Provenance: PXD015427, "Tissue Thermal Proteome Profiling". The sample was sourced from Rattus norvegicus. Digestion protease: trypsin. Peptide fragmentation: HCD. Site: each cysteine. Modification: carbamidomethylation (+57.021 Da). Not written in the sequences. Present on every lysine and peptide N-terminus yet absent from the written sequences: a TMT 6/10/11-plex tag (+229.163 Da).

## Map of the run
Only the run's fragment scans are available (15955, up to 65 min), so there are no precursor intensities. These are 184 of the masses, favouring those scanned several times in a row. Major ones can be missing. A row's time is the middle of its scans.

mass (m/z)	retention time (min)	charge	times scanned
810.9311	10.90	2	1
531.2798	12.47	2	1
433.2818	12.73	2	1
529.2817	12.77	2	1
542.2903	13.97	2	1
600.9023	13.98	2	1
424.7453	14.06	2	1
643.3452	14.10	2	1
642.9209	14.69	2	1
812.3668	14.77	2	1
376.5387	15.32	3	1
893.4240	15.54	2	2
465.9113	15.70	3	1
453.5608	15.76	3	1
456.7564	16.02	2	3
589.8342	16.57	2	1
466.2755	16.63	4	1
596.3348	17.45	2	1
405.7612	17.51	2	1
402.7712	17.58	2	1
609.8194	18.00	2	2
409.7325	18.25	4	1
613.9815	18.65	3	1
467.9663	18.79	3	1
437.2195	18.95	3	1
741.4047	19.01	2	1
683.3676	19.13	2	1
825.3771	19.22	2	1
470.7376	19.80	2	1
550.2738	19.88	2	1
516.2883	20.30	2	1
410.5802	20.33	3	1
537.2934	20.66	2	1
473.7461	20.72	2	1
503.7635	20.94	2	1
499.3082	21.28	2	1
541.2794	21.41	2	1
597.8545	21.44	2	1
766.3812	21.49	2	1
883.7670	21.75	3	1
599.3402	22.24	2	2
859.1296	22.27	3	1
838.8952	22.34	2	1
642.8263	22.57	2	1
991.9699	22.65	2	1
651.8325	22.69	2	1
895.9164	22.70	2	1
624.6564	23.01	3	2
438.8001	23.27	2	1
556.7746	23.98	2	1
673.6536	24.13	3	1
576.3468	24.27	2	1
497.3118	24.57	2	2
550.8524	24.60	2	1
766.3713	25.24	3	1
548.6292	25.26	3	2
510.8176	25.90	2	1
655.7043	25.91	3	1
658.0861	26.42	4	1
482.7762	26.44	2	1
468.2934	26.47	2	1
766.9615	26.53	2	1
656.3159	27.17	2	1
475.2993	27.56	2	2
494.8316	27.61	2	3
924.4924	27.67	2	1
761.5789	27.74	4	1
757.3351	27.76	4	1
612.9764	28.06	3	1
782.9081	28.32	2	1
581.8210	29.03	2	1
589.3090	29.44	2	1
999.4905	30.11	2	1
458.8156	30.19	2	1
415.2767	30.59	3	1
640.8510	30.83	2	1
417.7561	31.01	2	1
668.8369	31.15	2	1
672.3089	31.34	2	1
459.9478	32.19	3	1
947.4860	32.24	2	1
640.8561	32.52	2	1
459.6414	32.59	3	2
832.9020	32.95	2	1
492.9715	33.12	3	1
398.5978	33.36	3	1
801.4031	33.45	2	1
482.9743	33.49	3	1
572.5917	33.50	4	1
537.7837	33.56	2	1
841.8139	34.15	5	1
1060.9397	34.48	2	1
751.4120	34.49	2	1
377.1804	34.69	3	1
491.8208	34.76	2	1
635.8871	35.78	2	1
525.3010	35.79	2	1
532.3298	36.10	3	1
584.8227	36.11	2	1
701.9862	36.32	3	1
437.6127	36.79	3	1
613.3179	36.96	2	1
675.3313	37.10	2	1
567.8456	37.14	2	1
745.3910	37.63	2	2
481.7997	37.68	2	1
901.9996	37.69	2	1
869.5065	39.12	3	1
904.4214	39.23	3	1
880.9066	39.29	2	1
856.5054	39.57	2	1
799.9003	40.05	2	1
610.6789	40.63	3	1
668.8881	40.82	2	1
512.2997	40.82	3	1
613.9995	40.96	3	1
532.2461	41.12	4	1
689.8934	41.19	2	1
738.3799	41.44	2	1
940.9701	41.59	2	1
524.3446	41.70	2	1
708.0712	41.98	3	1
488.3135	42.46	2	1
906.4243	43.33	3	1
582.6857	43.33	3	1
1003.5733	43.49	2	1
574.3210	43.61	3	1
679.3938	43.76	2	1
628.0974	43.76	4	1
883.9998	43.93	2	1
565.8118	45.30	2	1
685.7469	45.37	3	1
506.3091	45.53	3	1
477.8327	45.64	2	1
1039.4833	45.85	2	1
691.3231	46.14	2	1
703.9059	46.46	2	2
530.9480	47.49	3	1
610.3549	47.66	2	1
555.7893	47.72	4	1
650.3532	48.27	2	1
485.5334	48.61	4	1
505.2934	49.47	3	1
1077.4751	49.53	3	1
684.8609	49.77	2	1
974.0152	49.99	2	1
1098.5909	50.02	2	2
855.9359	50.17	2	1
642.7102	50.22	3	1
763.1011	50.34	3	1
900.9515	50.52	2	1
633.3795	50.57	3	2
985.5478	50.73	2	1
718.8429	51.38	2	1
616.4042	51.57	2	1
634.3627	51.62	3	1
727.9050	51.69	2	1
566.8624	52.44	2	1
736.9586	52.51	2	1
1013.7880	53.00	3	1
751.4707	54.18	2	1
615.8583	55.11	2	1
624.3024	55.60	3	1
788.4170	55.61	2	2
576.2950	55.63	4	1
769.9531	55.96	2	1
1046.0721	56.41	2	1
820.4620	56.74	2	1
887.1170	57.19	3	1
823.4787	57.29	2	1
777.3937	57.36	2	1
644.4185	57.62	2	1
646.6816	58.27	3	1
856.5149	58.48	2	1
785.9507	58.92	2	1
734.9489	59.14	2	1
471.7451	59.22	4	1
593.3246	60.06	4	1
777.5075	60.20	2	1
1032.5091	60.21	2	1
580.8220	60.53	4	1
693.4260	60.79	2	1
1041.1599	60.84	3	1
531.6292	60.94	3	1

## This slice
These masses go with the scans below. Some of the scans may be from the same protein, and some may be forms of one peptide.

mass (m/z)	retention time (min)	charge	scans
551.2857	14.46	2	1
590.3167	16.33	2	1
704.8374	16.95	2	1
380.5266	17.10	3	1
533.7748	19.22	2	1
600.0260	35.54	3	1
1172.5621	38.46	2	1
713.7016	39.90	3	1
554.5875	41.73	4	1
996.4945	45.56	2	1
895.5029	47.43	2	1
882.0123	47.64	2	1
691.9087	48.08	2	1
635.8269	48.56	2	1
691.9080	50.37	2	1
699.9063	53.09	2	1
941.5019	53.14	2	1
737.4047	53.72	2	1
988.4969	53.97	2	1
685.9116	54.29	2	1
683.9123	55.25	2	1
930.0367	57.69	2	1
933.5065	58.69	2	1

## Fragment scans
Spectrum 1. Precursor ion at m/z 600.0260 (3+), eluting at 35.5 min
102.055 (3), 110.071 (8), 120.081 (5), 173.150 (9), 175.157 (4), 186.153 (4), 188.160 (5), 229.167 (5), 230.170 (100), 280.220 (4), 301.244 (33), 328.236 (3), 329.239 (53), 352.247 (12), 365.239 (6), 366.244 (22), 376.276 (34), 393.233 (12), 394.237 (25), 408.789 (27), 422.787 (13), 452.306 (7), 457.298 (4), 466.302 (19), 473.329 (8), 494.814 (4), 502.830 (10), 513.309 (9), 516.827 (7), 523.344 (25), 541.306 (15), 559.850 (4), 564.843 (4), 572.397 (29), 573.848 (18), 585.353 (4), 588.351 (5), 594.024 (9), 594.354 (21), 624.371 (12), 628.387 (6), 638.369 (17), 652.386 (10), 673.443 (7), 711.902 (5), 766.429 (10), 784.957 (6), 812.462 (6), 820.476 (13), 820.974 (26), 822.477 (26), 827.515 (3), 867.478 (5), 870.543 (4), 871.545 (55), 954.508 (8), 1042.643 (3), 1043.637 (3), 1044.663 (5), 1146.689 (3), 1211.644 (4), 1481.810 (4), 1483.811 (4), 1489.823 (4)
Suggested sequence: KGSLSTNEFK
Confidence: almost certain, 99%
Interpreted peaks: 102.055 [immonium E] | 120.081 [immonium F] | 230.170 [tag ion] | 366.244 [b3²⁺] | 376.276 [y1] | 422.787 [b4²⁺] | 457.298 [b5-H2O²⁺] | 466.302 [b5²⁺] | 516.827 [b6²⁺] | 523.344 [y2] | 564.843 [b7-H2O²⁺] | 573.848 [b7²⁺] | 594.024 [precursor-H2O³⁺] | 594.354 [precursor-NH3³⁺] | 638.369 [b8²⁺] | 652.386 [y3] | 711.902 [b9²⁺] | 766.429 [y4] | 867.478 [y5] | 954.508 [y6] | 1146.689 [b7] | 1211.644 [y9]

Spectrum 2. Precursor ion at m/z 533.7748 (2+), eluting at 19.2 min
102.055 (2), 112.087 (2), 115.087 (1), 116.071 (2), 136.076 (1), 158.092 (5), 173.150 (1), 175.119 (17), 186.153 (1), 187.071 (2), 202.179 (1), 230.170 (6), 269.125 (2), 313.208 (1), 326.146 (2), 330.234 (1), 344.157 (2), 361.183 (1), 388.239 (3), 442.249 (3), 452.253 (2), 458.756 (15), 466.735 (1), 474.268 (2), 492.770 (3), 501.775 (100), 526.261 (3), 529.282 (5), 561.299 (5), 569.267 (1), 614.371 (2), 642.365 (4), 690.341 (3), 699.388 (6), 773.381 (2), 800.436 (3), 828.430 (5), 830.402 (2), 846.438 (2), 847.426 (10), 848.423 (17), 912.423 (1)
Suggested sequence: M(ox)ESLGER
Confidence: highly likely, 90%
Interpreted peaks: 102.055 [immonium E] | 112.087 [immonium R-NH3] | 158.092 [y1-NH3] | 175.119 [y1] | 230.170 [tag ion] | 344.157 [y3-NH3] | 361.183 [y3] | 442.249 [b2-CH4SO] | 474.268 [y4] | 501.775 [precursor-CH4SO²⁺] | 529.282 [b3-CH4SO] | 561.299 [y5] | 642.365 [b4-CH4SO] | 690.341 [y6] | 699.388 [b5-CH4SO] | 828.430 [b6-CH4SO]

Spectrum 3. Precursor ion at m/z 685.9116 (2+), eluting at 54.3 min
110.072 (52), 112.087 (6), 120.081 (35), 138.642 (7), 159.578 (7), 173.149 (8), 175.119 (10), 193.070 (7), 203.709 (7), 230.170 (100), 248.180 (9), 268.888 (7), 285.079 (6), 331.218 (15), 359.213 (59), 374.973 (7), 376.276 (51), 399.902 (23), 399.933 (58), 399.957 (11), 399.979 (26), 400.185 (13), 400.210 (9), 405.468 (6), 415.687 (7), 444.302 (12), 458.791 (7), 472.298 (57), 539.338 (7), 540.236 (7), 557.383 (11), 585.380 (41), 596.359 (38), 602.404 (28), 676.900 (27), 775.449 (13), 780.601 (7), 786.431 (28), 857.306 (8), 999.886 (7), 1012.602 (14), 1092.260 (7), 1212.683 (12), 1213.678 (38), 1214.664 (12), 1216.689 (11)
Suggested sequence: ELLW(kyn)GYK
Confidence: highly likely, 90%
Interpreted peaks: 230.170 [tag ion] | 331.218 [a1] | 359.213 [b1] | 376.276 [y1] | 444.302 [a2] | 472.298 [b2] | 539.338 [y2] | 557.383 [a3] | 585.380 [b3] | 596.359 [y3] | 676.900 [precursor-H2O²⁺] | 775.449 [b4] | 786.431 [y4] | 1012.602 [y6]

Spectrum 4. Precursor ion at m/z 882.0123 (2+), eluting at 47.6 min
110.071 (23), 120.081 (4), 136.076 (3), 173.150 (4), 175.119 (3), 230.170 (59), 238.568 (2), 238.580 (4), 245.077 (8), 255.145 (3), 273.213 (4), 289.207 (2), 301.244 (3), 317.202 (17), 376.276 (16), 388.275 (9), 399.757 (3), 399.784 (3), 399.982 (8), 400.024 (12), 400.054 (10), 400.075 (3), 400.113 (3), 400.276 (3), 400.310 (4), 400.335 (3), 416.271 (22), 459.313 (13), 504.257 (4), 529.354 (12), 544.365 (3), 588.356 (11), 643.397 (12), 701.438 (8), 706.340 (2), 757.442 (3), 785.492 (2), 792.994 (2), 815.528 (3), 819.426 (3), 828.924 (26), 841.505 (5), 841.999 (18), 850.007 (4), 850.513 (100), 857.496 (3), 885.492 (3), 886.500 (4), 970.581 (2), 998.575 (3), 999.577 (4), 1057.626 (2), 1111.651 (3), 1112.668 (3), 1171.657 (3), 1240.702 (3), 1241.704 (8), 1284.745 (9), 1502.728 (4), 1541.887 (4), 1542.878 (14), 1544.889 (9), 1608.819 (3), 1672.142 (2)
Suggested sequence: SVLNNQLLEM(ox)K
Confidence: almost certain, 99%
Interpreted peaks: 230.170 [tag ion] | 289.207 [a1] | 317.202 [b1] | 376.276 [y1] | 388.275 [a2] | 416.271 [b2] | 459.313 [y2-CH4SO] | 529.354 [b3] | 588.356 [y3-CH4SO] | 643.397 [b4] | 701.438 [y4-CH4SO] | 757.442 [b5] | 850.007 [precursor-CH4SO²⁺] | 885.492 [b6] | 970.581 [a7] | 998.575 [b7] | 1111.651 [b8] | 1240.702 [b9]

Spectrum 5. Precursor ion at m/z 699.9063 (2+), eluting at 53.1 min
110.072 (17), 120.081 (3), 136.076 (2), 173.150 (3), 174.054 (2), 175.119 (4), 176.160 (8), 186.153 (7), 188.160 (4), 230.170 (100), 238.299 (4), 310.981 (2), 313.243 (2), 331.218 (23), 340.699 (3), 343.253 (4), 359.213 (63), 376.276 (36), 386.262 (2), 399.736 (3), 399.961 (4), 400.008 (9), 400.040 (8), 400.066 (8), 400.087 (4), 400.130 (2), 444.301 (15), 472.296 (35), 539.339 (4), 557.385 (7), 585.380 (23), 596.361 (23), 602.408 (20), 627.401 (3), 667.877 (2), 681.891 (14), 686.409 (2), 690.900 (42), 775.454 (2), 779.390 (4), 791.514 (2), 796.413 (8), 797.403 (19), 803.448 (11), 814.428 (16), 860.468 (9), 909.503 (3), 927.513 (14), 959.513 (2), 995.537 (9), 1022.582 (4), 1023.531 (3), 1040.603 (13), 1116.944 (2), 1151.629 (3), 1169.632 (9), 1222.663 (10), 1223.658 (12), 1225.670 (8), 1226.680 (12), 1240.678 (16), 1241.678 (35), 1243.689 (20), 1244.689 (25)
Against scan 3, the neutral mass is about 27.99 Da heavier. The peaks in common include scan 3's b1, b2, b3, y1, y2 and y3. Shifted by that mass: that scan's b4 to 803.448, y4 to 814.428, y6 to 1040.603.
Suggested sequence: ELLW(diox)GYK
Confidence: highly likely, 90%
Interpreted peaks: 136.076 [immonium Y] | 230.170 [tag ion] | 331.218 [a1] | 359.213 [b1] | 376.276 [y1] | 444.301 [a2] | 472.296 [b2] | 539.339 [y2] | 557.385 [a3] | 585.380 [b3] | 596.361 [y3] | 690.900 [precursor-H2O²⁺] | 775.454 [a4] | 796.413 [y4-H2O] | 797.403 [y4-NH3] | 803.448 [b4] | 814.428 [y4] | 860.468 [b5] | 927.513 [y5] | 995.537 [a6] | 1023.531 [b6] | 1040.603 [y6]

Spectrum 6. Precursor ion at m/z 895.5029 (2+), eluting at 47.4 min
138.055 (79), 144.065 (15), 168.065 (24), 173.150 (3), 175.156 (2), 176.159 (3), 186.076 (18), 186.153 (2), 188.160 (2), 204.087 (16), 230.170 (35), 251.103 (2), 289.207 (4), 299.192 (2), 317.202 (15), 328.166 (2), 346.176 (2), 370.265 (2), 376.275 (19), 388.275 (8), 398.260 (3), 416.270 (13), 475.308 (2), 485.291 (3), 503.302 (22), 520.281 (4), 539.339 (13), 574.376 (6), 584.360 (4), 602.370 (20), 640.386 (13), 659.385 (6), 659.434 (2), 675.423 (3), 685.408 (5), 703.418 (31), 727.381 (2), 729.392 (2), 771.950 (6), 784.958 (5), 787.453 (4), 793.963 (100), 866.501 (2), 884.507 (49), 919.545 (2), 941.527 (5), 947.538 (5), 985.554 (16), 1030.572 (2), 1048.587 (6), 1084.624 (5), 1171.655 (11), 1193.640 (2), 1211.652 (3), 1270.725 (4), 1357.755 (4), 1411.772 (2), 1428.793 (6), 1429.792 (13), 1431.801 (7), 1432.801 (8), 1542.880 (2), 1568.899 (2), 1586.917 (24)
Suggested sequence: SVSVTPFTYK with O-linked sugar of composition HexNAc1 (+203.079 Da); the site is not settled
Confidence: highly likely, 90%
Interpreted peaks: 138.055 [HexNAc fragment] | 144.065 [HexNAc fragment] | 168.065 [HexNAc-2H2O] | 186.076 [HexNAc-H2O] | 204.087 [HexNAc] | 230.170 [tag ion] | 289.207 [a1] | 317.202 [b1] | 328.166 [int(TPF-H2O)] | 346.176 [int(TPF)] | 376.275 [y1] | 388.275 [a2] | 398.260 [b2-H2O] | 416.270 [b2] | 475.308 [a3] | 485.291 [b3-H2O] | 503.302 [b3] | 539.339 [y2] | 574.376 [a4] | 584.360 [b4-H2O] | 602.370 [b4] | 640.386 [y3] | 675.423 [a5] | 685.408 [b5-H2O] | 703.418 [b5] | 787.453 [y4] | 793.963 [Y0²⁺] | 866.501 [y5-H2O] | 884.507 [y5] | 919.545 [a7] | 947.538 [b7] | 985.554 [y6] | 1030.572 [b8-H2O] | 1048.587 [b8] | 1084.624 [y7] | 1171.655 [y8] | 1193.640 [b9-H2O] | 1211.652 [b9] | 1270.725 [y9] | 1586.917 [Y0]

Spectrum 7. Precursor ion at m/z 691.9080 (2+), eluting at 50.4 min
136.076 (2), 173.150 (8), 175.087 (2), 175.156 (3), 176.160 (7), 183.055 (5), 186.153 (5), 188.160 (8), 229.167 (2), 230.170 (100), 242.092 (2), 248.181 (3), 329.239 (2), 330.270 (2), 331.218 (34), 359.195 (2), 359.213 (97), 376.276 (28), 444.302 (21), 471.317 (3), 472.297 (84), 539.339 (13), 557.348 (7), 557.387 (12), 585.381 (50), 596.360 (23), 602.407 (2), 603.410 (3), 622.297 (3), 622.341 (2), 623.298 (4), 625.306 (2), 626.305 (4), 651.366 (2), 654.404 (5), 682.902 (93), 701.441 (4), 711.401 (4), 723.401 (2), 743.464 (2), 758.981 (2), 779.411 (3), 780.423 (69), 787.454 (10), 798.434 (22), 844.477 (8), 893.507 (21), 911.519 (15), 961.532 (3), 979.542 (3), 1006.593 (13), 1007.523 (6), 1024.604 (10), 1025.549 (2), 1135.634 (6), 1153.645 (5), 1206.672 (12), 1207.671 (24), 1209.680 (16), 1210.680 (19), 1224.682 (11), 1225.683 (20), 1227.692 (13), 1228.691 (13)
Compared with scan 3, the neutral mass is about 11.99 Da heavier. The peaks in common include that scan's b1, b2, b3, y1, y2 and y3. Shifted by that mass: that scan's b4 to 787.454, y4 to 798.434, y6 to 1024.604.
Suggested sequence: ELLW(ox)GYK
Confidence: highly likely, 90%
Interpreted peaks: 136.076 [immonium Y] | 230.170 [tag ion] | 331.218 [a1] | 359.213 [b1] | 376.276 [y1] | 444.302 [a2] | 472.297 [b2] | 539.339 [y2] | 557.387 [a3] | 585.381 [b3] | 596.360 [y3] | 682.902 [precursor-H2O²⁺] | 780.423 [y4-H2O] | 787.454 [b4] | 798.434 [y4] | 844.477 [b5] | 911.519 [y5] | 1024.604 [y6]

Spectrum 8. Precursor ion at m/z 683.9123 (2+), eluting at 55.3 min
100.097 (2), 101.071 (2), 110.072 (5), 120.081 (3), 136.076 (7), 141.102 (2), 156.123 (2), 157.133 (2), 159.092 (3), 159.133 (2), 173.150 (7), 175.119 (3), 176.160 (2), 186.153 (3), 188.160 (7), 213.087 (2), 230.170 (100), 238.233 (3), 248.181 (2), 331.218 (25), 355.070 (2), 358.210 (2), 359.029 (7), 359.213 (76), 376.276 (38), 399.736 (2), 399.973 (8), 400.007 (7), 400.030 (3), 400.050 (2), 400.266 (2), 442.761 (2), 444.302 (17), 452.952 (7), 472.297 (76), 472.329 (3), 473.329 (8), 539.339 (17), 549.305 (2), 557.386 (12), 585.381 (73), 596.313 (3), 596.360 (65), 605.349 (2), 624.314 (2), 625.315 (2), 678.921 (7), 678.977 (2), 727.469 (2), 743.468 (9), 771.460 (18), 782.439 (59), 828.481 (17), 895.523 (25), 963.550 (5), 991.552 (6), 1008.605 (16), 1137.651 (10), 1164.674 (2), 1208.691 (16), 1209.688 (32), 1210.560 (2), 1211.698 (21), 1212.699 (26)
Relative to scan 3, this peptide measures about 4.00 Da lighter. Shared peaks include that scan's b1, b2, b3, y1, y2 and y3. Shifted by that mass: scan 3's b4 to 771.460, y4 to 782.439, y6 to 1008.605.
Suggested sequence: ELLWGYK
Confidence: almost certain, 99%
Interpreted peaks: 136.076 [immonium Y] | 159.092 [immonium W] | 230.170 [tag ion] | 331.218 [a1] | 359.213 [b1] | 376.276 [y1] | 444.302 [a2] | 472.297 [b2] | 539.339 [y2] | 557.386 [a3] | 585.381 [b3] | 596.360 [y3] | 743.468 [a4] | 771.460 [b4] | 782.439 [y4] | 828.481 [b5] | 895.523 [y5] | 963.550 [a6] | 991.552 [b6] | 1008.605 [y6]

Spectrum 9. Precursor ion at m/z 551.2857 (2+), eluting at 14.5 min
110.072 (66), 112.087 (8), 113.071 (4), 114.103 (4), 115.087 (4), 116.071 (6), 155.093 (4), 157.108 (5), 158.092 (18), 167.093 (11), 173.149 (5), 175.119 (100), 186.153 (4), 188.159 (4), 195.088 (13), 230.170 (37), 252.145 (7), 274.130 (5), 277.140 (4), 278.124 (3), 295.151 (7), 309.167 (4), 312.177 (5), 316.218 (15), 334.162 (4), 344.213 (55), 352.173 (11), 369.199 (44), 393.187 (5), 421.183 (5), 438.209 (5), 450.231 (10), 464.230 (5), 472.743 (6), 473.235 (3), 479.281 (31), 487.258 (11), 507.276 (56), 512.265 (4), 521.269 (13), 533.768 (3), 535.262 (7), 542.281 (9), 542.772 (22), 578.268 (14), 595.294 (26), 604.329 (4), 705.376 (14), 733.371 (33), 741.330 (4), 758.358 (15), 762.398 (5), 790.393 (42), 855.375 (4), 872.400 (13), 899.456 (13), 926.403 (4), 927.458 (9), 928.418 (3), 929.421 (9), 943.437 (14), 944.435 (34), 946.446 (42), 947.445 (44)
Suggested sequence: NYPEGHR
Confidence: almost certain, 99%
Interpreted peaks: 110.072 [immonium H] | 112.087 [immonium R-NH3] | 157.108 [y1-H2O] | 158.092 [y1-NH3] | 167.093 [int(GH-CO)] | 175.119 [y1] | 195.088 [int(GH)] | 230.170 [tag ion] | 295.151 [y2-NH3] | 312.177 [y2] | 316.218 [a1] | 344.213 [b1] | 352.173 [y3-NH3] | 369.199 [y3] | 421.183 [int(PEGH)] | 464.230 [b6²⁺] | 479.281 [a2] | 507.276 [b2] | 542.281 [precursor-H2O²⁺] | 542.772 [precursor-NH3²⁺] | 578.268 [y5-NH3] | 595.294 [y5] | 604.329 [b3] | 705.376 [a4] | 733.371 [b4] | 741.330 [y6-NH3] | 758.358 [y6] | 762.398 [a5] | 790.393 [b5] | 899.456 [a6] | 927.458 [b6]

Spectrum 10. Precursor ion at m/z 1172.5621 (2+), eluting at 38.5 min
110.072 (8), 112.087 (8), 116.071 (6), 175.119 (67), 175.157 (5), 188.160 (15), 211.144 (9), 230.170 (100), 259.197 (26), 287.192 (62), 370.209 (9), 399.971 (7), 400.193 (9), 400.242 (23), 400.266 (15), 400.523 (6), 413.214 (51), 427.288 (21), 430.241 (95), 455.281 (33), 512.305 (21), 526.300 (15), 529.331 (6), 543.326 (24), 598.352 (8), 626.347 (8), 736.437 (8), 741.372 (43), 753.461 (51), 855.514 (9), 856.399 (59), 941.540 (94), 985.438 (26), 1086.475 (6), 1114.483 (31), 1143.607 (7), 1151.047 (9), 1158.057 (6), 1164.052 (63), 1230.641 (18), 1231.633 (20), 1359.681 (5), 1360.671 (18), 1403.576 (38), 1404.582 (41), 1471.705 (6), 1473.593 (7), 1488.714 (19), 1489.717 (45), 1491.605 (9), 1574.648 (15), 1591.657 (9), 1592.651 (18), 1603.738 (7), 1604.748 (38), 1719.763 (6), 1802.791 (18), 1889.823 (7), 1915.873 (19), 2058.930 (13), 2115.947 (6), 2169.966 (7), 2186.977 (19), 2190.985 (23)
Suggested sequence: GPAGNDDEESSDSTPLLPSAR
Confidence: almost certain, 99%
Interpreted peaks: 112.087 [immonium R-NH3] | 175.119 [y1] | 211.144 [int(PL)] | 230.170 [tag ion] | 259.197 [a1] | 287.192 [b1] | 413.214 [y4-NH3] | 427.288 [a3] | 430.241 [y4] | 455.281 [b3] | 512.305 [b4] | 526.300 [y5-NH3] | 543.326 [y5] | 598.352 [a5] | 626.347 [b5] | 736.437 [y7-NH3] | 741.372 [b6] | 753.461 [y7] | 856.399 [b7] | 941.540 [y9] | 985.438 [b8] | 1114.483 [b9] | 1143.607 [y11] | 1164.052 [precursor-NH3²⁺] | 1230.641 [y12] | 1231.633 [y12+i] | 1359.681 [y13] | 1403.576 [b12] | 1404.582 [b12+i] | 1471.705 [y14-NH3] | 1473.593 [b13-NH3] | 1488.714 [y14] | 1591.657 [b14] | 1603.738 [y15] | 1889.823 [y18]

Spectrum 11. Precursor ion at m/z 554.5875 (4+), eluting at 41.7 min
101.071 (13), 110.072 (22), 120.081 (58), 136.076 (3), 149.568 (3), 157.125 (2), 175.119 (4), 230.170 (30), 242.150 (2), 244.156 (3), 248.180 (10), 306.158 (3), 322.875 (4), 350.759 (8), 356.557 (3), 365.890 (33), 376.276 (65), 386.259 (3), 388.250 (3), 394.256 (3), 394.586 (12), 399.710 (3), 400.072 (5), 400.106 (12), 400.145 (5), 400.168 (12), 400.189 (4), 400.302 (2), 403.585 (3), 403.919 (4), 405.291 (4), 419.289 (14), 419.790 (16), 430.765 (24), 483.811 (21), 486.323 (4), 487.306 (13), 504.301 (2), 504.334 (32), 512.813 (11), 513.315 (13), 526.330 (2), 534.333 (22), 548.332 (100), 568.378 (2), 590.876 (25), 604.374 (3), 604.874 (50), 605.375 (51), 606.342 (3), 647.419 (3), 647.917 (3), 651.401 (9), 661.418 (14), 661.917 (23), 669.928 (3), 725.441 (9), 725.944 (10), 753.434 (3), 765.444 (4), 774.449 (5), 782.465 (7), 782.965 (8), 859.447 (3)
Suggested sequence: IKHEEILQNFQK with an M+1 precursor
Confidence: almost certain, 99%
Interpreted peaks: 101.071 [immonium Q] | 110.072 [immonium H] | 120.081 [immonium F] | 230.170 [tag ion] | 242.150 [int(LQ)] | 244.156 [y2-NH3²⁺] | 322.875 [b4³⁺] | 350.759 [b2²⁺] | 365.890 [b5³⁺] | 376.276 [y1] | 403.585 [b6³⁺] | 403.919 [b6³⁺+i] | 419.289 [b3²⁺] | 419.790 [b3²⁺+i] | 483.811 [b4²⁺] | 486.323 [y2-H2O] | 487.306 [y2-NH3] | 504.334 [y2] | 548.332 [b5²⁺] | 604.874 [b6²⁺] | 605.375 [b6²⁺+i] | 651.401 [y3] | 661.418 [b7²⁺] | 661.917 [b7²⁺+i] | 725.441 [b8²⁺] | 725.944 [b8²⁺+i] | 765.444 [y4] | 782.465 [b9²⁺] | 782.965 [b9²⁺+i]

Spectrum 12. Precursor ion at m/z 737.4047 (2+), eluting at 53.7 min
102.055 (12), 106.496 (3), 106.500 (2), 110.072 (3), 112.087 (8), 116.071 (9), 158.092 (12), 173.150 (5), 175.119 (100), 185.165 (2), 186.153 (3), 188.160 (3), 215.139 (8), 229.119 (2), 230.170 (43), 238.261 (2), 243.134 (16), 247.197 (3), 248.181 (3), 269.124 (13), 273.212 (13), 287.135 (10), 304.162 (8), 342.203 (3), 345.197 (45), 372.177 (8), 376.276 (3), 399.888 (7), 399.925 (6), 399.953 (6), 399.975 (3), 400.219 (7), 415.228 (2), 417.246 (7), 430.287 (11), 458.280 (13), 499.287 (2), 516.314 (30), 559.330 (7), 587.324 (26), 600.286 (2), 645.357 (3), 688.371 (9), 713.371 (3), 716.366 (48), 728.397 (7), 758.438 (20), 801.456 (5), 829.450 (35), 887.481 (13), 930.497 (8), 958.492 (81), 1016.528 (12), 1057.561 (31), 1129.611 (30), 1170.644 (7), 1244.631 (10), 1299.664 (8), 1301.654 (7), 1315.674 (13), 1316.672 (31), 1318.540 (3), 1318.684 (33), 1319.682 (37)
Suggested sequence: DIEEIIDLER
Confidence: about even, 60%
Next best: DIEEIIDELR, less likely, 15%
Two adjacent residues could be the other way round.
Interpreted peaks for the leading candidate: 102.055 [immonium E] | 112.087 [immonium R-NH3] | 158.092 [y1-NH3] | 175.119 [y1] | 215.139 [int(IE-CO)] | 229.119 [int(ID)] | 230.170 [tag ion] | 243.134 [int(IE)] | 287.135 [y2-NH3] | 304.162 [y2] | 342.203 [int(IID)] | 345.197 [b1] | 372.177 [int(IEE)] | 400.219 [y3-NH3] | 417.246 [y3] | 430.287 [a2] | 458.280 [b2] | 559.330 [a3] | 587.324 [b3] | 645.357 [y5] | 688.371 [a4] | 716.366 [b4] | 728.397 [precursor-H2O²⁺] | 758.438 [y6] | 801.456 [a5] | 829.450 [b5] | 887.481 [y7] | 1016.528 [y8] | 1057.561 [b7] | 1129.611 [y9] | 1170.644 [b8]

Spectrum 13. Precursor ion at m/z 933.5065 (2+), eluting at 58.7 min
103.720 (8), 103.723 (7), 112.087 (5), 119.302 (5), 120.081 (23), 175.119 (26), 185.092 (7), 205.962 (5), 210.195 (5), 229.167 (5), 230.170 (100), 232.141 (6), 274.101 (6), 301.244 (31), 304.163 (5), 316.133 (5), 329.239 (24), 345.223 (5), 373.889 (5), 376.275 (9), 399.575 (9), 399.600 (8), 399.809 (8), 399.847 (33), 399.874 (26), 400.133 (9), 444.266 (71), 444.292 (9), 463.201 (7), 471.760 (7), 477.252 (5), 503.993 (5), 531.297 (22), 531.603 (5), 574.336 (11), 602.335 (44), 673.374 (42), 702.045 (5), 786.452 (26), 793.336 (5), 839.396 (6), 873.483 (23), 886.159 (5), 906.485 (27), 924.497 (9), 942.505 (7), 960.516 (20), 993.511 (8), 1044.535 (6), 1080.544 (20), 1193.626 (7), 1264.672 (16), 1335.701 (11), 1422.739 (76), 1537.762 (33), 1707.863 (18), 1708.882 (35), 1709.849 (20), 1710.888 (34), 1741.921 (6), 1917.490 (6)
Suggested sequence: VDSAALSSPSMFVLGR
Confidence: almost certain, 99%
Interpreted peaks: 112.087 [immonium R-NH3] | 120.081 [immonium F] | 175.119 [y1] | 185.092 [int(SP)] | 230.170 [tag ion] | 232.141 [y2] | 274.101 [int(DSA)] | 301.244 [a1] | 316.133 [int(PSM)] | 329.239 [b1] | 345.223 [y3] | 444.266 [b2] | 444.292 [y4] | 463.201 [int(PSMF)] | 531.297 [b3] | 574.336 [y5-NH3] | 602.335 [b4] | 673.374 [b5] | 786.452 [b6] | 873.483 [b7] | 906.485 [y8] | 924.497 [precursor-H2O²⁺] | 942.505 [b8-H2O] | 960.516 [b8] | 993.511 [y9] | 1080.544 [y10] | 1193.626 [y11] | 1264.672 [y12] | 1335.701 [y13] | 1537.762 [y15]

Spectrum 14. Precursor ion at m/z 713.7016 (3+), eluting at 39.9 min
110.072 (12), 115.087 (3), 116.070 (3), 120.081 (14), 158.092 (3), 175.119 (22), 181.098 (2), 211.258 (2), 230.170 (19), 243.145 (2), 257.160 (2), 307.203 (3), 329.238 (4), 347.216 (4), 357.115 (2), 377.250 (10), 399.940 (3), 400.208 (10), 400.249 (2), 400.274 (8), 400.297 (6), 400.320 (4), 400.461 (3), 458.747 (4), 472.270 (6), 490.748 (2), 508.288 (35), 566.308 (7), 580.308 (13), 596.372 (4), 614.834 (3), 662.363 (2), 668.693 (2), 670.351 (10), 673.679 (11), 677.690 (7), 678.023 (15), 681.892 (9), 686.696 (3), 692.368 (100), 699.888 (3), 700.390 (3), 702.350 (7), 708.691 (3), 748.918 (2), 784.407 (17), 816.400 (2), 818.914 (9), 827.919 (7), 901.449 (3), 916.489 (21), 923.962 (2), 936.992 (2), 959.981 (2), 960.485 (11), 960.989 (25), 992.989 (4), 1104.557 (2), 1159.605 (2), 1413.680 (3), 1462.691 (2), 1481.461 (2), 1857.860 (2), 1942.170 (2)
Suggested sequence: VQRPCTSTPM(ox)IDSFVR
Confidence: highly likely, 90%
Interpreted peaks: 120.081 [immonium F] | 158.092 [y1-NH3] | 175.119 [y1] | 230.170 [tag ion] | 257.160 [y2-NH3] | 307.203 [b3²⁺] | 329.238 [b1] | 347.216 [b4-NH3²⁺] | 458.747 [y8-CH4SO²⁺] | 490.748 [y8²⁺] | 508.288 [y4] | 580.308 [b8²⁺] | 596.372 [b3-NH3] | 692.368 [precursor-CH4SO³⁺] | 702.350 [b10²⁺] | 816.400 [b12²⁺] | 916.489 [y8-CH4SO] | 1159.605 [b8] | 1462.691 [y13-CH4SO]

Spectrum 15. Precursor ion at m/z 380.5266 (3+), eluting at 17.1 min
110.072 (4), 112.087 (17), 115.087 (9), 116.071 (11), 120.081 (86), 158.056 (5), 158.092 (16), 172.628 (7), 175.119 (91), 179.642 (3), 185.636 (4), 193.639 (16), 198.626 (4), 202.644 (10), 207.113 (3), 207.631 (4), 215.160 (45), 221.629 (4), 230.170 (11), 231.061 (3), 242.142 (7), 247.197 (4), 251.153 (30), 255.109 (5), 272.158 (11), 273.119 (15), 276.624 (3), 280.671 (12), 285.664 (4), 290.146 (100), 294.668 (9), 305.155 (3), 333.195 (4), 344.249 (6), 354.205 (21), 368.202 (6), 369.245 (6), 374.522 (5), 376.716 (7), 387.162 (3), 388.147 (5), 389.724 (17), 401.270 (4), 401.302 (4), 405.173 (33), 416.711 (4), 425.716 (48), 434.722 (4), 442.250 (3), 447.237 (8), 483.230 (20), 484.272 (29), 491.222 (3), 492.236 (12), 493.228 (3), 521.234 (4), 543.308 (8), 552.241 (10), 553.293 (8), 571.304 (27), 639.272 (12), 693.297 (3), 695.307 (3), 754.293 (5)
Suggested sequence: RDSFDDR
Confidence: almost certain, 99%
Interpreted peaks: 112.087 [immonium R-NH3] | 120.081 [immonium F] | 158.092 [y1-NH3] | 175.119 [y1] | 193.639 [b1²⁺] | 230.170 [tag ion] | 231.061 [int(DD)] | 251.153 [b2²⁺] | 273.119 [y2-NH3] | 276.624 [y4²⁺] | 285.664 [b3-H2O²⁺] | 290.146 [y2] | 294.668 [b3²⁺] | 368.202 [b4²⁺] | 374.522 [precursor-H2O³⁺] | 387.162 [y3-H2O] | 388.147 [y3-NH3] | 405.173 [y3] | 416.711 [b5-H2O²⁺] | 425.716 [b5²⁺] | 483.230 [b6²⁺] | 484.272 [b2-NH3] | 552.241 [y4] | 571.304 [b3-NH3] | 639.272 [y5] | 754.293 [y6]

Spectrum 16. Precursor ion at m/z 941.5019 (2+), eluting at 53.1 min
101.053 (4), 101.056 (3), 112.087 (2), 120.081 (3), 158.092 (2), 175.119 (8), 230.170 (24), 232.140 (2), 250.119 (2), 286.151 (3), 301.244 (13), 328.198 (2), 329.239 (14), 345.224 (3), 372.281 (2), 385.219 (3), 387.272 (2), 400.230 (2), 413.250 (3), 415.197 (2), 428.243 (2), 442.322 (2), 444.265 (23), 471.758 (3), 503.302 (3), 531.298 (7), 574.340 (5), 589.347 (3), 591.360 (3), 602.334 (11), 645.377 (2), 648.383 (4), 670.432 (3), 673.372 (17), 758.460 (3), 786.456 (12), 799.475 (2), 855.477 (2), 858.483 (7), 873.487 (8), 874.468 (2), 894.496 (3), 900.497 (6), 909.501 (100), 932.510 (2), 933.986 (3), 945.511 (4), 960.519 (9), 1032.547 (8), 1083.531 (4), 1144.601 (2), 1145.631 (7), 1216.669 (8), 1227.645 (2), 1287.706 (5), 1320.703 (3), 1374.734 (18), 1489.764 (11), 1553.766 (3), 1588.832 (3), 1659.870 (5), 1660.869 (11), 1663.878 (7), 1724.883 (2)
Against scan 13, the neutral mass is about 15.99 Da heavier. Shared peaks include that scan's b4, b5, b6, b7, b8, y1, y2 and y3. Shifted by that mass: scan 13's y15 to 1553.766.
Suggested sequence: VDSAALSSPSM(ox)FVLGR
Confidence: almost certain, 99%
Interpreted peaks: 112.087 [immonium R-NH3] | 120.081 [immonium F] | 158.092 [y1-NH3] | 175.119 [y1] | 230.170 [tag ion] | 232.140 [y2] | 301.244 [a1] | 328.198 [y3-NH3] | 329.239 [b1] | 345.224 [y3] | 444.265 [b2] | 503.302 [a3] | 531.298 [b3] | 574.340 [y5-NH3] | 591.360 [y5] | 602.334 [b4] | 645.377 [a5] | 673.372 [b5] | 758.460 [a6] | 786.456 [b6] | 855.477 [b7-H2O] | 858.483 [y8-CH4SO] | 873.487 [b7] | 909.501 [precursor-CH4SO²⁺] | 945.511 [y9-CH4SO] | 960.519 [b8] | 1032.547 [y10-CH4SO] | 1144.601 [b10] | 1145.631 [y11-CH4SO] | 1216.669 [y12-CH4SO] | 1227.645 [b11-CH4SO] | 1287.706 [y13-CH4SO] | 1374.734 [y14-CH4SO] | 1489.764 [y15-CH4SO] | 1553.766 [y15]

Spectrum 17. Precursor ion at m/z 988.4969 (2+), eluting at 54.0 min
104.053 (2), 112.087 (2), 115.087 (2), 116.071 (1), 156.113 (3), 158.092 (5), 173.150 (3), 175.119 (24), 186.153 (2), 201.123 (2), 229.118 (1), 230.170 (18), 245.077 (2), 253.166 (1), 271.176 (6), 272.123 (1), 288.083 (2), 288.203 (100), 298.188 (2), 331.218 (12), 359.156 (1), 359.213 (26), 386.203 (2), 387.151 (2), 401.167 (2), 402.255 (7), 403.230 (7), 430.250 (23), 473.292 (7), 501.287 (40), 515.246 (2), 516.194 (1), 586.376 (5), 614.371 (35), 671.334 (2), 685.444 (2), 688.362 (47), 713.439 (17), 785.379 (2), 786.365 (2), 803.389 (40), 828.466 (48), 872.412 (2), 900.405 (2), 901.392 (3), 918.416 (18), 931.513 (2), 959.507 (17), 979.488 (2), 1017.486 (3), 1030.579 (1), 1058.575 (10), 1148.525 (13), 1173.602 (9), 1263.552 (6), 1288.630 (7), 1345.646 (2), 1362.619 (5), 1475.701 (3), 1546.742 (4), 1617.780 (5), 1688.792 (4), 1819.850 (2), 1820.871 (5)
Suggested sequence: EAALVDMVN(deam)DGVEDLR
Confidence: almost certain, 99%
Interpreted peaks: 104.053 [immonium M] | 112.087 [immonium R-NH3] | 158.092 [y1-NH3] | 175.119 [y1] | 201.123 [int(VE-CO)] | 229.118 [int(VE)] | 230.170 [tag ion] | 245.077 [int(ED)] | 271.176 [y2-NH3] | 272.123 [int(DGV)] | 288.083 [int(N(deam)DG)] | 288.203 [y2] | 331.218 [a1] | 359.213 [b1] | 386.203 [y3-NH3] | 387.151 [int(VN(deam)DG)] | 401.167 [int(DGVE)] | 402.255 [a2] | 403.230 [y3] | 430.250 [b2] | 473.292 [a3] | 501.287 [b3] | 515.246 [y4-NH3] | 586.376 [a4] | 614.371 [b4] | 671.334 [y6-NH3] | 685.444 [a5] | 688.362 [y6] | 713.439 [b5] | 785.379 [y7-H2O] | 786.365 [y7-NH3] | 803.389 [y7] | 828.466 [b6] | 900.405 [y8-H2O] | 901.392 [y8-NH3] | 918.416 [y8] | 931.513 [a7] | 959.507 [b7] | 979.488 [precursor-H2O²⁺] | 1017.486 [y9] | 1030.579 [a8] | 1058.575 [b8] | 1148.525 [y10] | 1173.602 [b9] | 1263.552 [y11] | 1288.630 [b10] | 1345.646 [b11] | 1362.619 [y12] | 1475.701 [y13] | 1546.742 [y14] | 1617.780 [y15] | 1688.792 [b14]

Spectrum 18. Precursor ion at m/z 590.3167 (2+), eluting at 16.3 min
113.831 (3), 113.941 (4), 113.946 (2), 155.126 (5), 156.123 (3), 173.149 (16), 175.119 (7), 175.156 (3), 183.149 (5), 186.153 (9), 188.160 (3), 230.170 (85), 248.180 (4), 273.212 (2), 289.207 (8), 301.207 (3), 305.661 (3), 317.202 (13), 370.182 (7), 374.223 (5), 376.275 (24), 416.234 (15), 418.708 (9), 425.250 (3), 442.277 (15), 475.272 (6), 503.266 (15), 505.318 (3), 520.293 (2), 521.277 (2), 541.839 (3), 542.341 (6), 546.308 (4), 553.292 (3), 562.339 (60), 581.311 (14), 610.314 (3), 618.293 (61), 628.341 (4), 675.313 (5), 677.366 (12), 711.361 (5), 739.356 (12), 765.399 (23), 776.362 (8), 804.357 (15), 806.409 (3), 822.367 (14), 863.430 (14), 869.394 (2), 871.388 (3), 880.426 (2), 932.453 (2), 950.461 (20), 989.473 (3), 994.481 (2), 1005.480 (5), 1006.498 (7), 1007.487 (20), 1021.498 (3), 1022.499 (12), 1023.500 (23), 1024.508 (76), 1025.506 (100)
Suggested sequence: SGEDGEK
Confidence: almost certain, 99%
Interpreted peaks: 230.170 [tag ion] | 289.207 [a1] | 317.202 [b1] | 374.223 [b2] | 376.275 [y1] | 475.272 [a3] | 503.266 [b3] | 505.318 [y2] | 562.339 [y3] | 581.311 [precursor-H2O²⁺] | 618.293 [b4] | 675.313 [b5] | 677.366 [y4] | 776.362 [a6] | 804.357 [b6] | 806.409 [y5] | 863.430 [y6]

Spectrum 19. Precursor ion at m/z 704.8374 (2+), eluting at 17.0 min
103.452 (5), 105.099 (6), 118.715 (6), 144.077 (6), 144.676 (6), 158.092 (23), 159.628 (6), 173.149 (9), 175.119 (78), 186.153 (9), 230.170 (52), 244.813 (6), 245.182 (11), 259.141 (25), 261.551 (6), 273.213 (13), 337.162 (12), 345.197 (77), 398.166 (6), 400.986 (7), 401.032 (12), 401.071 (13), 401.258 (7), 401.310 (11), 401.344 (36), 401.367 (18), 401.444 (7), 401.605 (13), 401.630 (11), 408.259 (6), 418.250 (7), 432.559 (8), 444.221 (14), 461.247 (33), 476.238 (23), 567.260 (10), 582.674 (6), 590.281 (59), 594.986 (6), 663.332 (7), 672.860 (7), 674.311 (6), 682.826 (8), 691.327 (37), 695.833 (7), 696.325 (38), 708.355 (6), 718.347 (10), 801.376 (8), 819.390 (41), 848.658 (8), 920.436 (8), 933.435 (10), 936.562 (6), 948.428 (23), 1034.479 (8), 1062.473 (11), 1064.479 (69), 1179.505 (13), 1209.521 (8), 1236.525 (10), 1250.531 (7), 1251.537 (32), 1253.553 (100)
Suggested sequence: DMNTQENATR
Confidence: almost certain, 99%
Interpreted peaks: 158.092 [y1-NH3] | 175.119 [y1] | 230.170 [tag ion] | 259.141 [y2-NH3] | 345.197 [b1] | 444.221 [y4-NH3] | 461.247 [y4] | 476.238 [b2] | 590.281 [b3] | 663.332 [a4] | 691.327 [b4] | 695.833 [precursor-H2O²⁺] | 696.325 [precursor-NH3²⁺] | 718.347 [y6] | 801.376 [b5-H2O] | 819.390 [b5] | 920.436 [a6] | 933.435 [y8] | 948.428 [b6] | 1034.479 [a7] | 1062.473 [b7] | 1064.479 [y9]

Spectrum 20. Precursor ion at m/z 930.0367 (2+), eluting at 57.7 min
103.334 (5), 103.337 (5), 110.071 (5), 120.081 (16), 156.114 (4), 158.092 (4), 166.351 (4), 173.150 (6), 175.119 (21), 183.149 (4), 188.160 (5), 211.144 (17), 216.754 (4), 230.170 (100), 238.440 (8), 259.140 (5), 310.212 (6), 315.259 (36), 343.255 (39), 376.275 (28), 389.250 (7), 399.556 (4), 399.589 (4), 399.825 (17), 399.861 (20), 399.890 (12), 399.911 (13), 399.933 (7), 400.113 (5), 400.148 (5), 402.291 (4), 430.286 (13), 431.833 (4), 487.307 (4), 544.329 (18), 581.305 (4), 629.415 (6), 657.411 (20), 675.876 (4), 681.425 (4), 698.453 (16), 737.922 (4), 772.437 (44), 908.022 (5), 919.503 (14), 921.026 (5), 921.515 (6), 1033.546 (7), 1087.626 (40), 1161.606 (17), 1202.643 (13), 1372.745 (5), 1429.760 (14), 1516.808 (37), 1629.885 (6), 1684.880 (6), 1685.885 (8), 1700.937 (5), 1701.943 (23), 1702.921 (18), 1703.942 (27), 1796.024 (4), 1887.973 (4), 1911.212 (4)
Suggested sequence: LSGGIDFNQPLVITR
Confidence: almost certain, 99%
Interpreted peaks: 120.081 [immonium F] | 158.092 [y1-NH3] | 175.119 [y1] | 183.149 [int(PL-CO)] | 211.144 [int(PL)] | 230.170 [tag ion] | 259.140 [y2-NH3] | 310.212 [int(PLV)] | 315.259 [a1] | 343.255 [b1] | 389.250 [y3] | 402.291 [a2] | 430.286 [b2] | 487.307 [b3] | 544.329 [b4] | 629.415 [a5] | 657.411 [b5] | 681.425 [y6-NH3] | 698.453 [y6] | 772.437 [b6] | 919.503 [b7] | 921.026 [precursor-H2O²⁺] | 921.515 [precursor-NH3²⁺] | 1033.546 [b8] | 1087.626 [y9] | 1161.606 [b9] | 1202.643 [y10] | 1372.745 [y12] | 1429.760 [y13] | 1516.808 [y14]

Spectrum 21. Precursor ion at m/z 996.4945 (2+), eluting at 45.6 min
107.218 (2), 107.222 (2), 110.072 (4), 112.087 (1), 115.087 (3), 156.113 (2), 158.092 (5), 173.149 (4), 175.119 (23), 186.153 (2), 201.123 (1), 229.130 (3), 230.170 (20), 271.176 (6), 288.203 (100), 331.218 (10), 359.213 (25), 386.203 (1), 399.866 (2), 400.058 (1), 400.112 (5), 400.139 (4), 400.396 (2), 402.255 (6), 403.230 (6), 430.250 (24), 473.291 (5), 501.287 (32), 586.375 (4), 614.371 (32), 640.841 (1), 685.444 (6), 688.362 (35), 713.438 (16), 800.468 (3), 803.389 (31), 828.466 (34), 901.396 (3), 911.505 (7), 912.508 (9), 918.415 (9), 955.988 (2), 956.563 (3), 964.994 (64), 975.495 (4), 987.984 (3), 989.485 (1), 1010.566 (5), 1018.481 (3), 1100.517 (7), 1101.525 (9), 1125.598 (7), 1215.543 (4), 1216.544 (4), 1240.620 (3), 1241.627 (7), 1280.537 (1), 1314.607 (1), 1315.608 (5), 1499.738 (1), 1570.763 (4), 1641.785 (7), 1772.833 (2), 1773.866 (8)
Relative to scan 17, the neutral mass is about 16.00 Da heavier. The peaks in common include that scan's b5, b6, y1, y2, y3, y6, y7 and y8. Shifted by that mass: that scan's b7 to 975.495.
Suggested sequence: EAALVDM(ox)VN(deam)DGVEDLR
Confidence: almost certain, 99%
Interpreted peaks: 112.087 [immonium R-NH3] | 158.092 [y1-NH3] | 175.119 [y1] | 230.170 [tag ion] | 271.176 [y2-NH3] | 288.203 [y2] | 331.218 [a1] | 359.213 [b1] | 386.203 [y3-NH3] | 402.255 [a2] | 403.230 [y3] | 430.250 [b2] | 473.291 [a3] | 501.287 [b3] | 586.375 [a4] | 614.371 [b4] | 685.444 [a5] | 688.362 [y6] | 713.438 [b5] | 800.468 [a6] | 803.389 [y7] | 828.466 [b6] | 901.396 [y8-NH3] | 911.505 [b7-CH4SO] | 918.415 [y8] | 975.495 [b7] | 987.984 [precursor-NH3²⁺] | 1010.566 [b8-CH4SO] | 1100.517 [y10-CH4SO] | 1101.525 [y10-CH4SO+i] | 1125.598 [b9-CH4SO] | 1215.543 [y11-CH4SO] | 1216.544 [y11-CH4SO+i] | 1240.620 [b10-CH4SO]

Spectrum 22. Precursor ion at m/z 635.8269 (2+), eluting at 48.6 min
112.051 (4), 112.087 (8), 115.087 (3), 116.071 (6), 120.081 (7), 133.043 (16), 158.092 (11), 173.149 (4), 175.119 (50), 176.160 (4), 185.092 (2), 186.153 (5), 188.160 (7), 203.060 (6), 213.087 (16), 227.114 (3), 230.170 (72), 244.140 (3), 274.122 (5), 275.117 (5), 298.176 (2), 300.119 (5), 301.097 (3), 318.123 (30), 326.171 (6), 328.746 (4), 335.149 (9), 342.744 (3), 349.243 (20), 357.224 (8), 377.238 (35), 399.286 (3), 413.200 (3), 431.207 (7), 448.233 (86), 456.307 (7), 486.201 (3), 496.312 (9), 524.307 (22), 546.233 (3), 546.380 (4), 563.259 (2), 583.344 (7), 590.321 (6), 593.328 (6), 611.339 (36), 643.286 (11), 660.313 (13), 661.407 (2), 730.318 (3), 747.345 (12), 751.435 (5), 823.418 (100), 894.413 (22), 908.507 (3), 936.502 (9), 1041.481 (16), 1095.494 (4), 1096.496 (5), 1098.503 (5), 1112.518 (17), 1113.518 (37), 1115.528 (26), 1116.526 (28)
Suggested sequence: FFSPDICR
Confidence: almost certain, 99%
Interpreted peaks: 112.087 [immonium R-NH3] | 120.081 [immonium F] | 133.043 [immonium C(cam)] | 158.092 [y1-NH3] | 175.119 [y1] | 185.092 [int(SP)] | 213.087 [int(PD)] | 230.170 [tag ion] | 274.122 [int(IC)] | 300.119 [int(SPD)] | 318.123 [y2-NH3] | 326.171 [int(PDI)] | 335.149 [y2] | 349.243 [a1] | 377.238 [b1] | 413.200 [int(SPDI)] | 431.207 [y3-NH3] | 448.233 [y3] | 486.201 [int(PDIC)] | 496.312 [a2] | 524.307 [b2] | 546.233 [y4-NH3] | 563.259 [y4] | 583.344 [a3] | 593.328 [b3-H2O] | 611.339 [b3] | 643.286 [y5-NH3] | 660.313 [y5] | 730.318 [y6-NH3] | 747.345 [y6] | 823.418 [b5] | 894.413 [y7] | 908.507 [a6] | 936.502 [b6]

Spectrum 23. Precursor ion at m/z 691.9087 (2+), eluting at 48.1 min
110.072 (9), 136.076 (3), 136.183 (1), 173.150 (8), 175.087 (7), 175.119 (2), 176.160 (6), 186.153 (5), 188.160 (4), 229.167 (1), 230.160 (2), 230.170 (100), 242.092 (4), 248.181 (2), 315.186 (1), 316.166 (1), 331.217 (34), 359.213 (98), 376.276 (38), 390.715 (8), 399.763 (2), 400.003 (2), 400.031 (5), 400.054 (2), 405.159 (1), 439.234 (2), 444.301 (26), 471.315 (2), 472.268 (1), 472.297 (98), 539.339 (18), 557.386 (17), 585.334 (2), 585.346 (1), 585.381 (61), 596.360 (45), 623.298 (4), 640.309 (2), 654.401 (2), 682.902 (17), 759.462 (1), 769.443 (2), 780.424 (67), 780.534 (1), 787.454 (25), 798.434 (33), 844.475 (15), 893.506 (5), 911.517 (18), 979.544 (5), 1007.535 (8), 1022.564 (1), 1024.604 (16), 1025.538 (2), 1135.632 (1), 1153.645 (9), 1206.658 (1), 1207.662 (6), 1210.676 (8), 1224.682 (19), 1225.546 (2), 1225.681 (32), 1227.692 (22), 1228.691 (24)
The same precursor as scan 7, but 2 min earlier. Recurring here: that scan's b4, b5, y1, y2, y3, y4, y5 and y6.
Suggested sequence: ELLW(ox)GYK
Confidence: highly likely, 90%
Interpreted peaks: 136.076 [immonium Y] | 230.170 [tag ion] | 316.166 [int(LW(ox))] | 331.217 [a1] | 359.213 [b1] | 376.276 [y1] | 444.301 [a2] | 472.297 [b2] | 539.339 [y2] | 557.386 [a3] | 585.381 [b3] | 596.360 [y3] | 682.902 [precursor-H2O²⁺] | 759.462 [a4] | 769.443 [b4-H2O] | 780.424 [y4-H2O] | 787.454 [b4] | 798.434 [y4] | 844.475 [b5] | 911.517 [y5] | 979.544 [a6] | 1007.535 [b6] | 1024.604 [y6]

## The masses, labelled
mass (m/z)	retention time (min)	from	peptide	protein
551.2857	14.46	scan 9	NYPEGHR	Ndufv2
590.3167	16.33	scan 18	SGEDGEK	Matr3
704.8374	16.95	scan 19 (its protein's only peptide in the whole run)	DMNTQENATR	Abcb6 (rests on one peptide)
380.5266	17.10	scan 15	RDSFDDR	Matr3
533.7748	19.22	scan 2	M(ox)ESLGER	Gls
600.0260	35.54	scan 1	KGSLSTNEFK	S100a13
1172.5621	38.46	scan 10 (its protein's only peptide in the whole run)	GPAGNDDEESSDSTPLLPSAR	Slc17a5 (rests on one peptide)
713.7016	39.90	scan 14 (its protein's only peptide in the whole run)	VQRPCTSTPM(ox)IDSFVR	Usp10 (rests on one peptide)
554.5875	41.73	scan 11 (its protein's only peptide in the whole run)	IKHEEILQNFQK with an M+1 precursor	Clip1 (rests on one peptide)
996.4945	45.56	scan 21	EAALVDM(ox)VN(deam)DGVEDLR	Gstp1
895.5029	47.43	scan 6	SVSVTPFTYK with O-linked sugar of composition HexNAc1 (+203.079 Da); the site is not settled	Nup153
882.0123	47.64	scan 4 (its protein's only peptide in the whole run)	SVLNNQLLEM(ox)K	Clip1 (rests on one peptide)
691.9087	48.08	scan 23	ELLW(ox)GYK	Cd36 (or a close relative)
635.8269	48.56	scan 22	FFSPDICR	a variant or close relative of Cd36
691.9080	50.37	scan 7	ELLW(ox)GYK	Cd36 (or a close relative)
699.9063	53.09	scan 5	ELLW(diox)GYK	Cd36 (or a close relative)
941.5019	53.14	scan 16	VDSAALSSPSM(ox)FVLGR	Nup153
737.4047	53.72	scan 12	DIEEIIDLER (uncertain)	-
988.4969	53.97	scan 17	EAALVDMVN(deam)DGVEDLR	Gstp1
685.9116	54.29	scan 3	ELLW(kyn)GYK	Cd36 (or a close relative)
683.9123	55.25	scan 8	ELLWGYK	Cd36 (or a close relative)
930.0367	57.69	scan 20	LSGGIDFNQPLVITR	Pdlim3
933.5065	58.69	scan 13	VDSAALSSPSMFVLGR	Nup153

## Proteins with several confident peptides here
- Scans 3, 5, 7, 8, 22 and 23: 2 peptides of Platelet glycoprotein 4 (Cd36, Q07969) or of its close relatives.
- Scans 4 and 11: 2 peptides of CAP-Gly domain-containing linker protein 1 (Clip1, Q9JK25). These scans cover residues 911-922 and 1077-1087 of its 1320 residues.
- Scans 6, 13 and 16: 2 peptides of Nuclear pore complex protein Nup153 (Nup153, P49791). These scans cover residues 1050-1059 and 1080-1095 of its 1468 residues.
- Scans 15 and 18: 2 peptides of Matrin-3 (Matr3, P43244). These scans cover residues 186-192 and 631-637 of its 845 residues.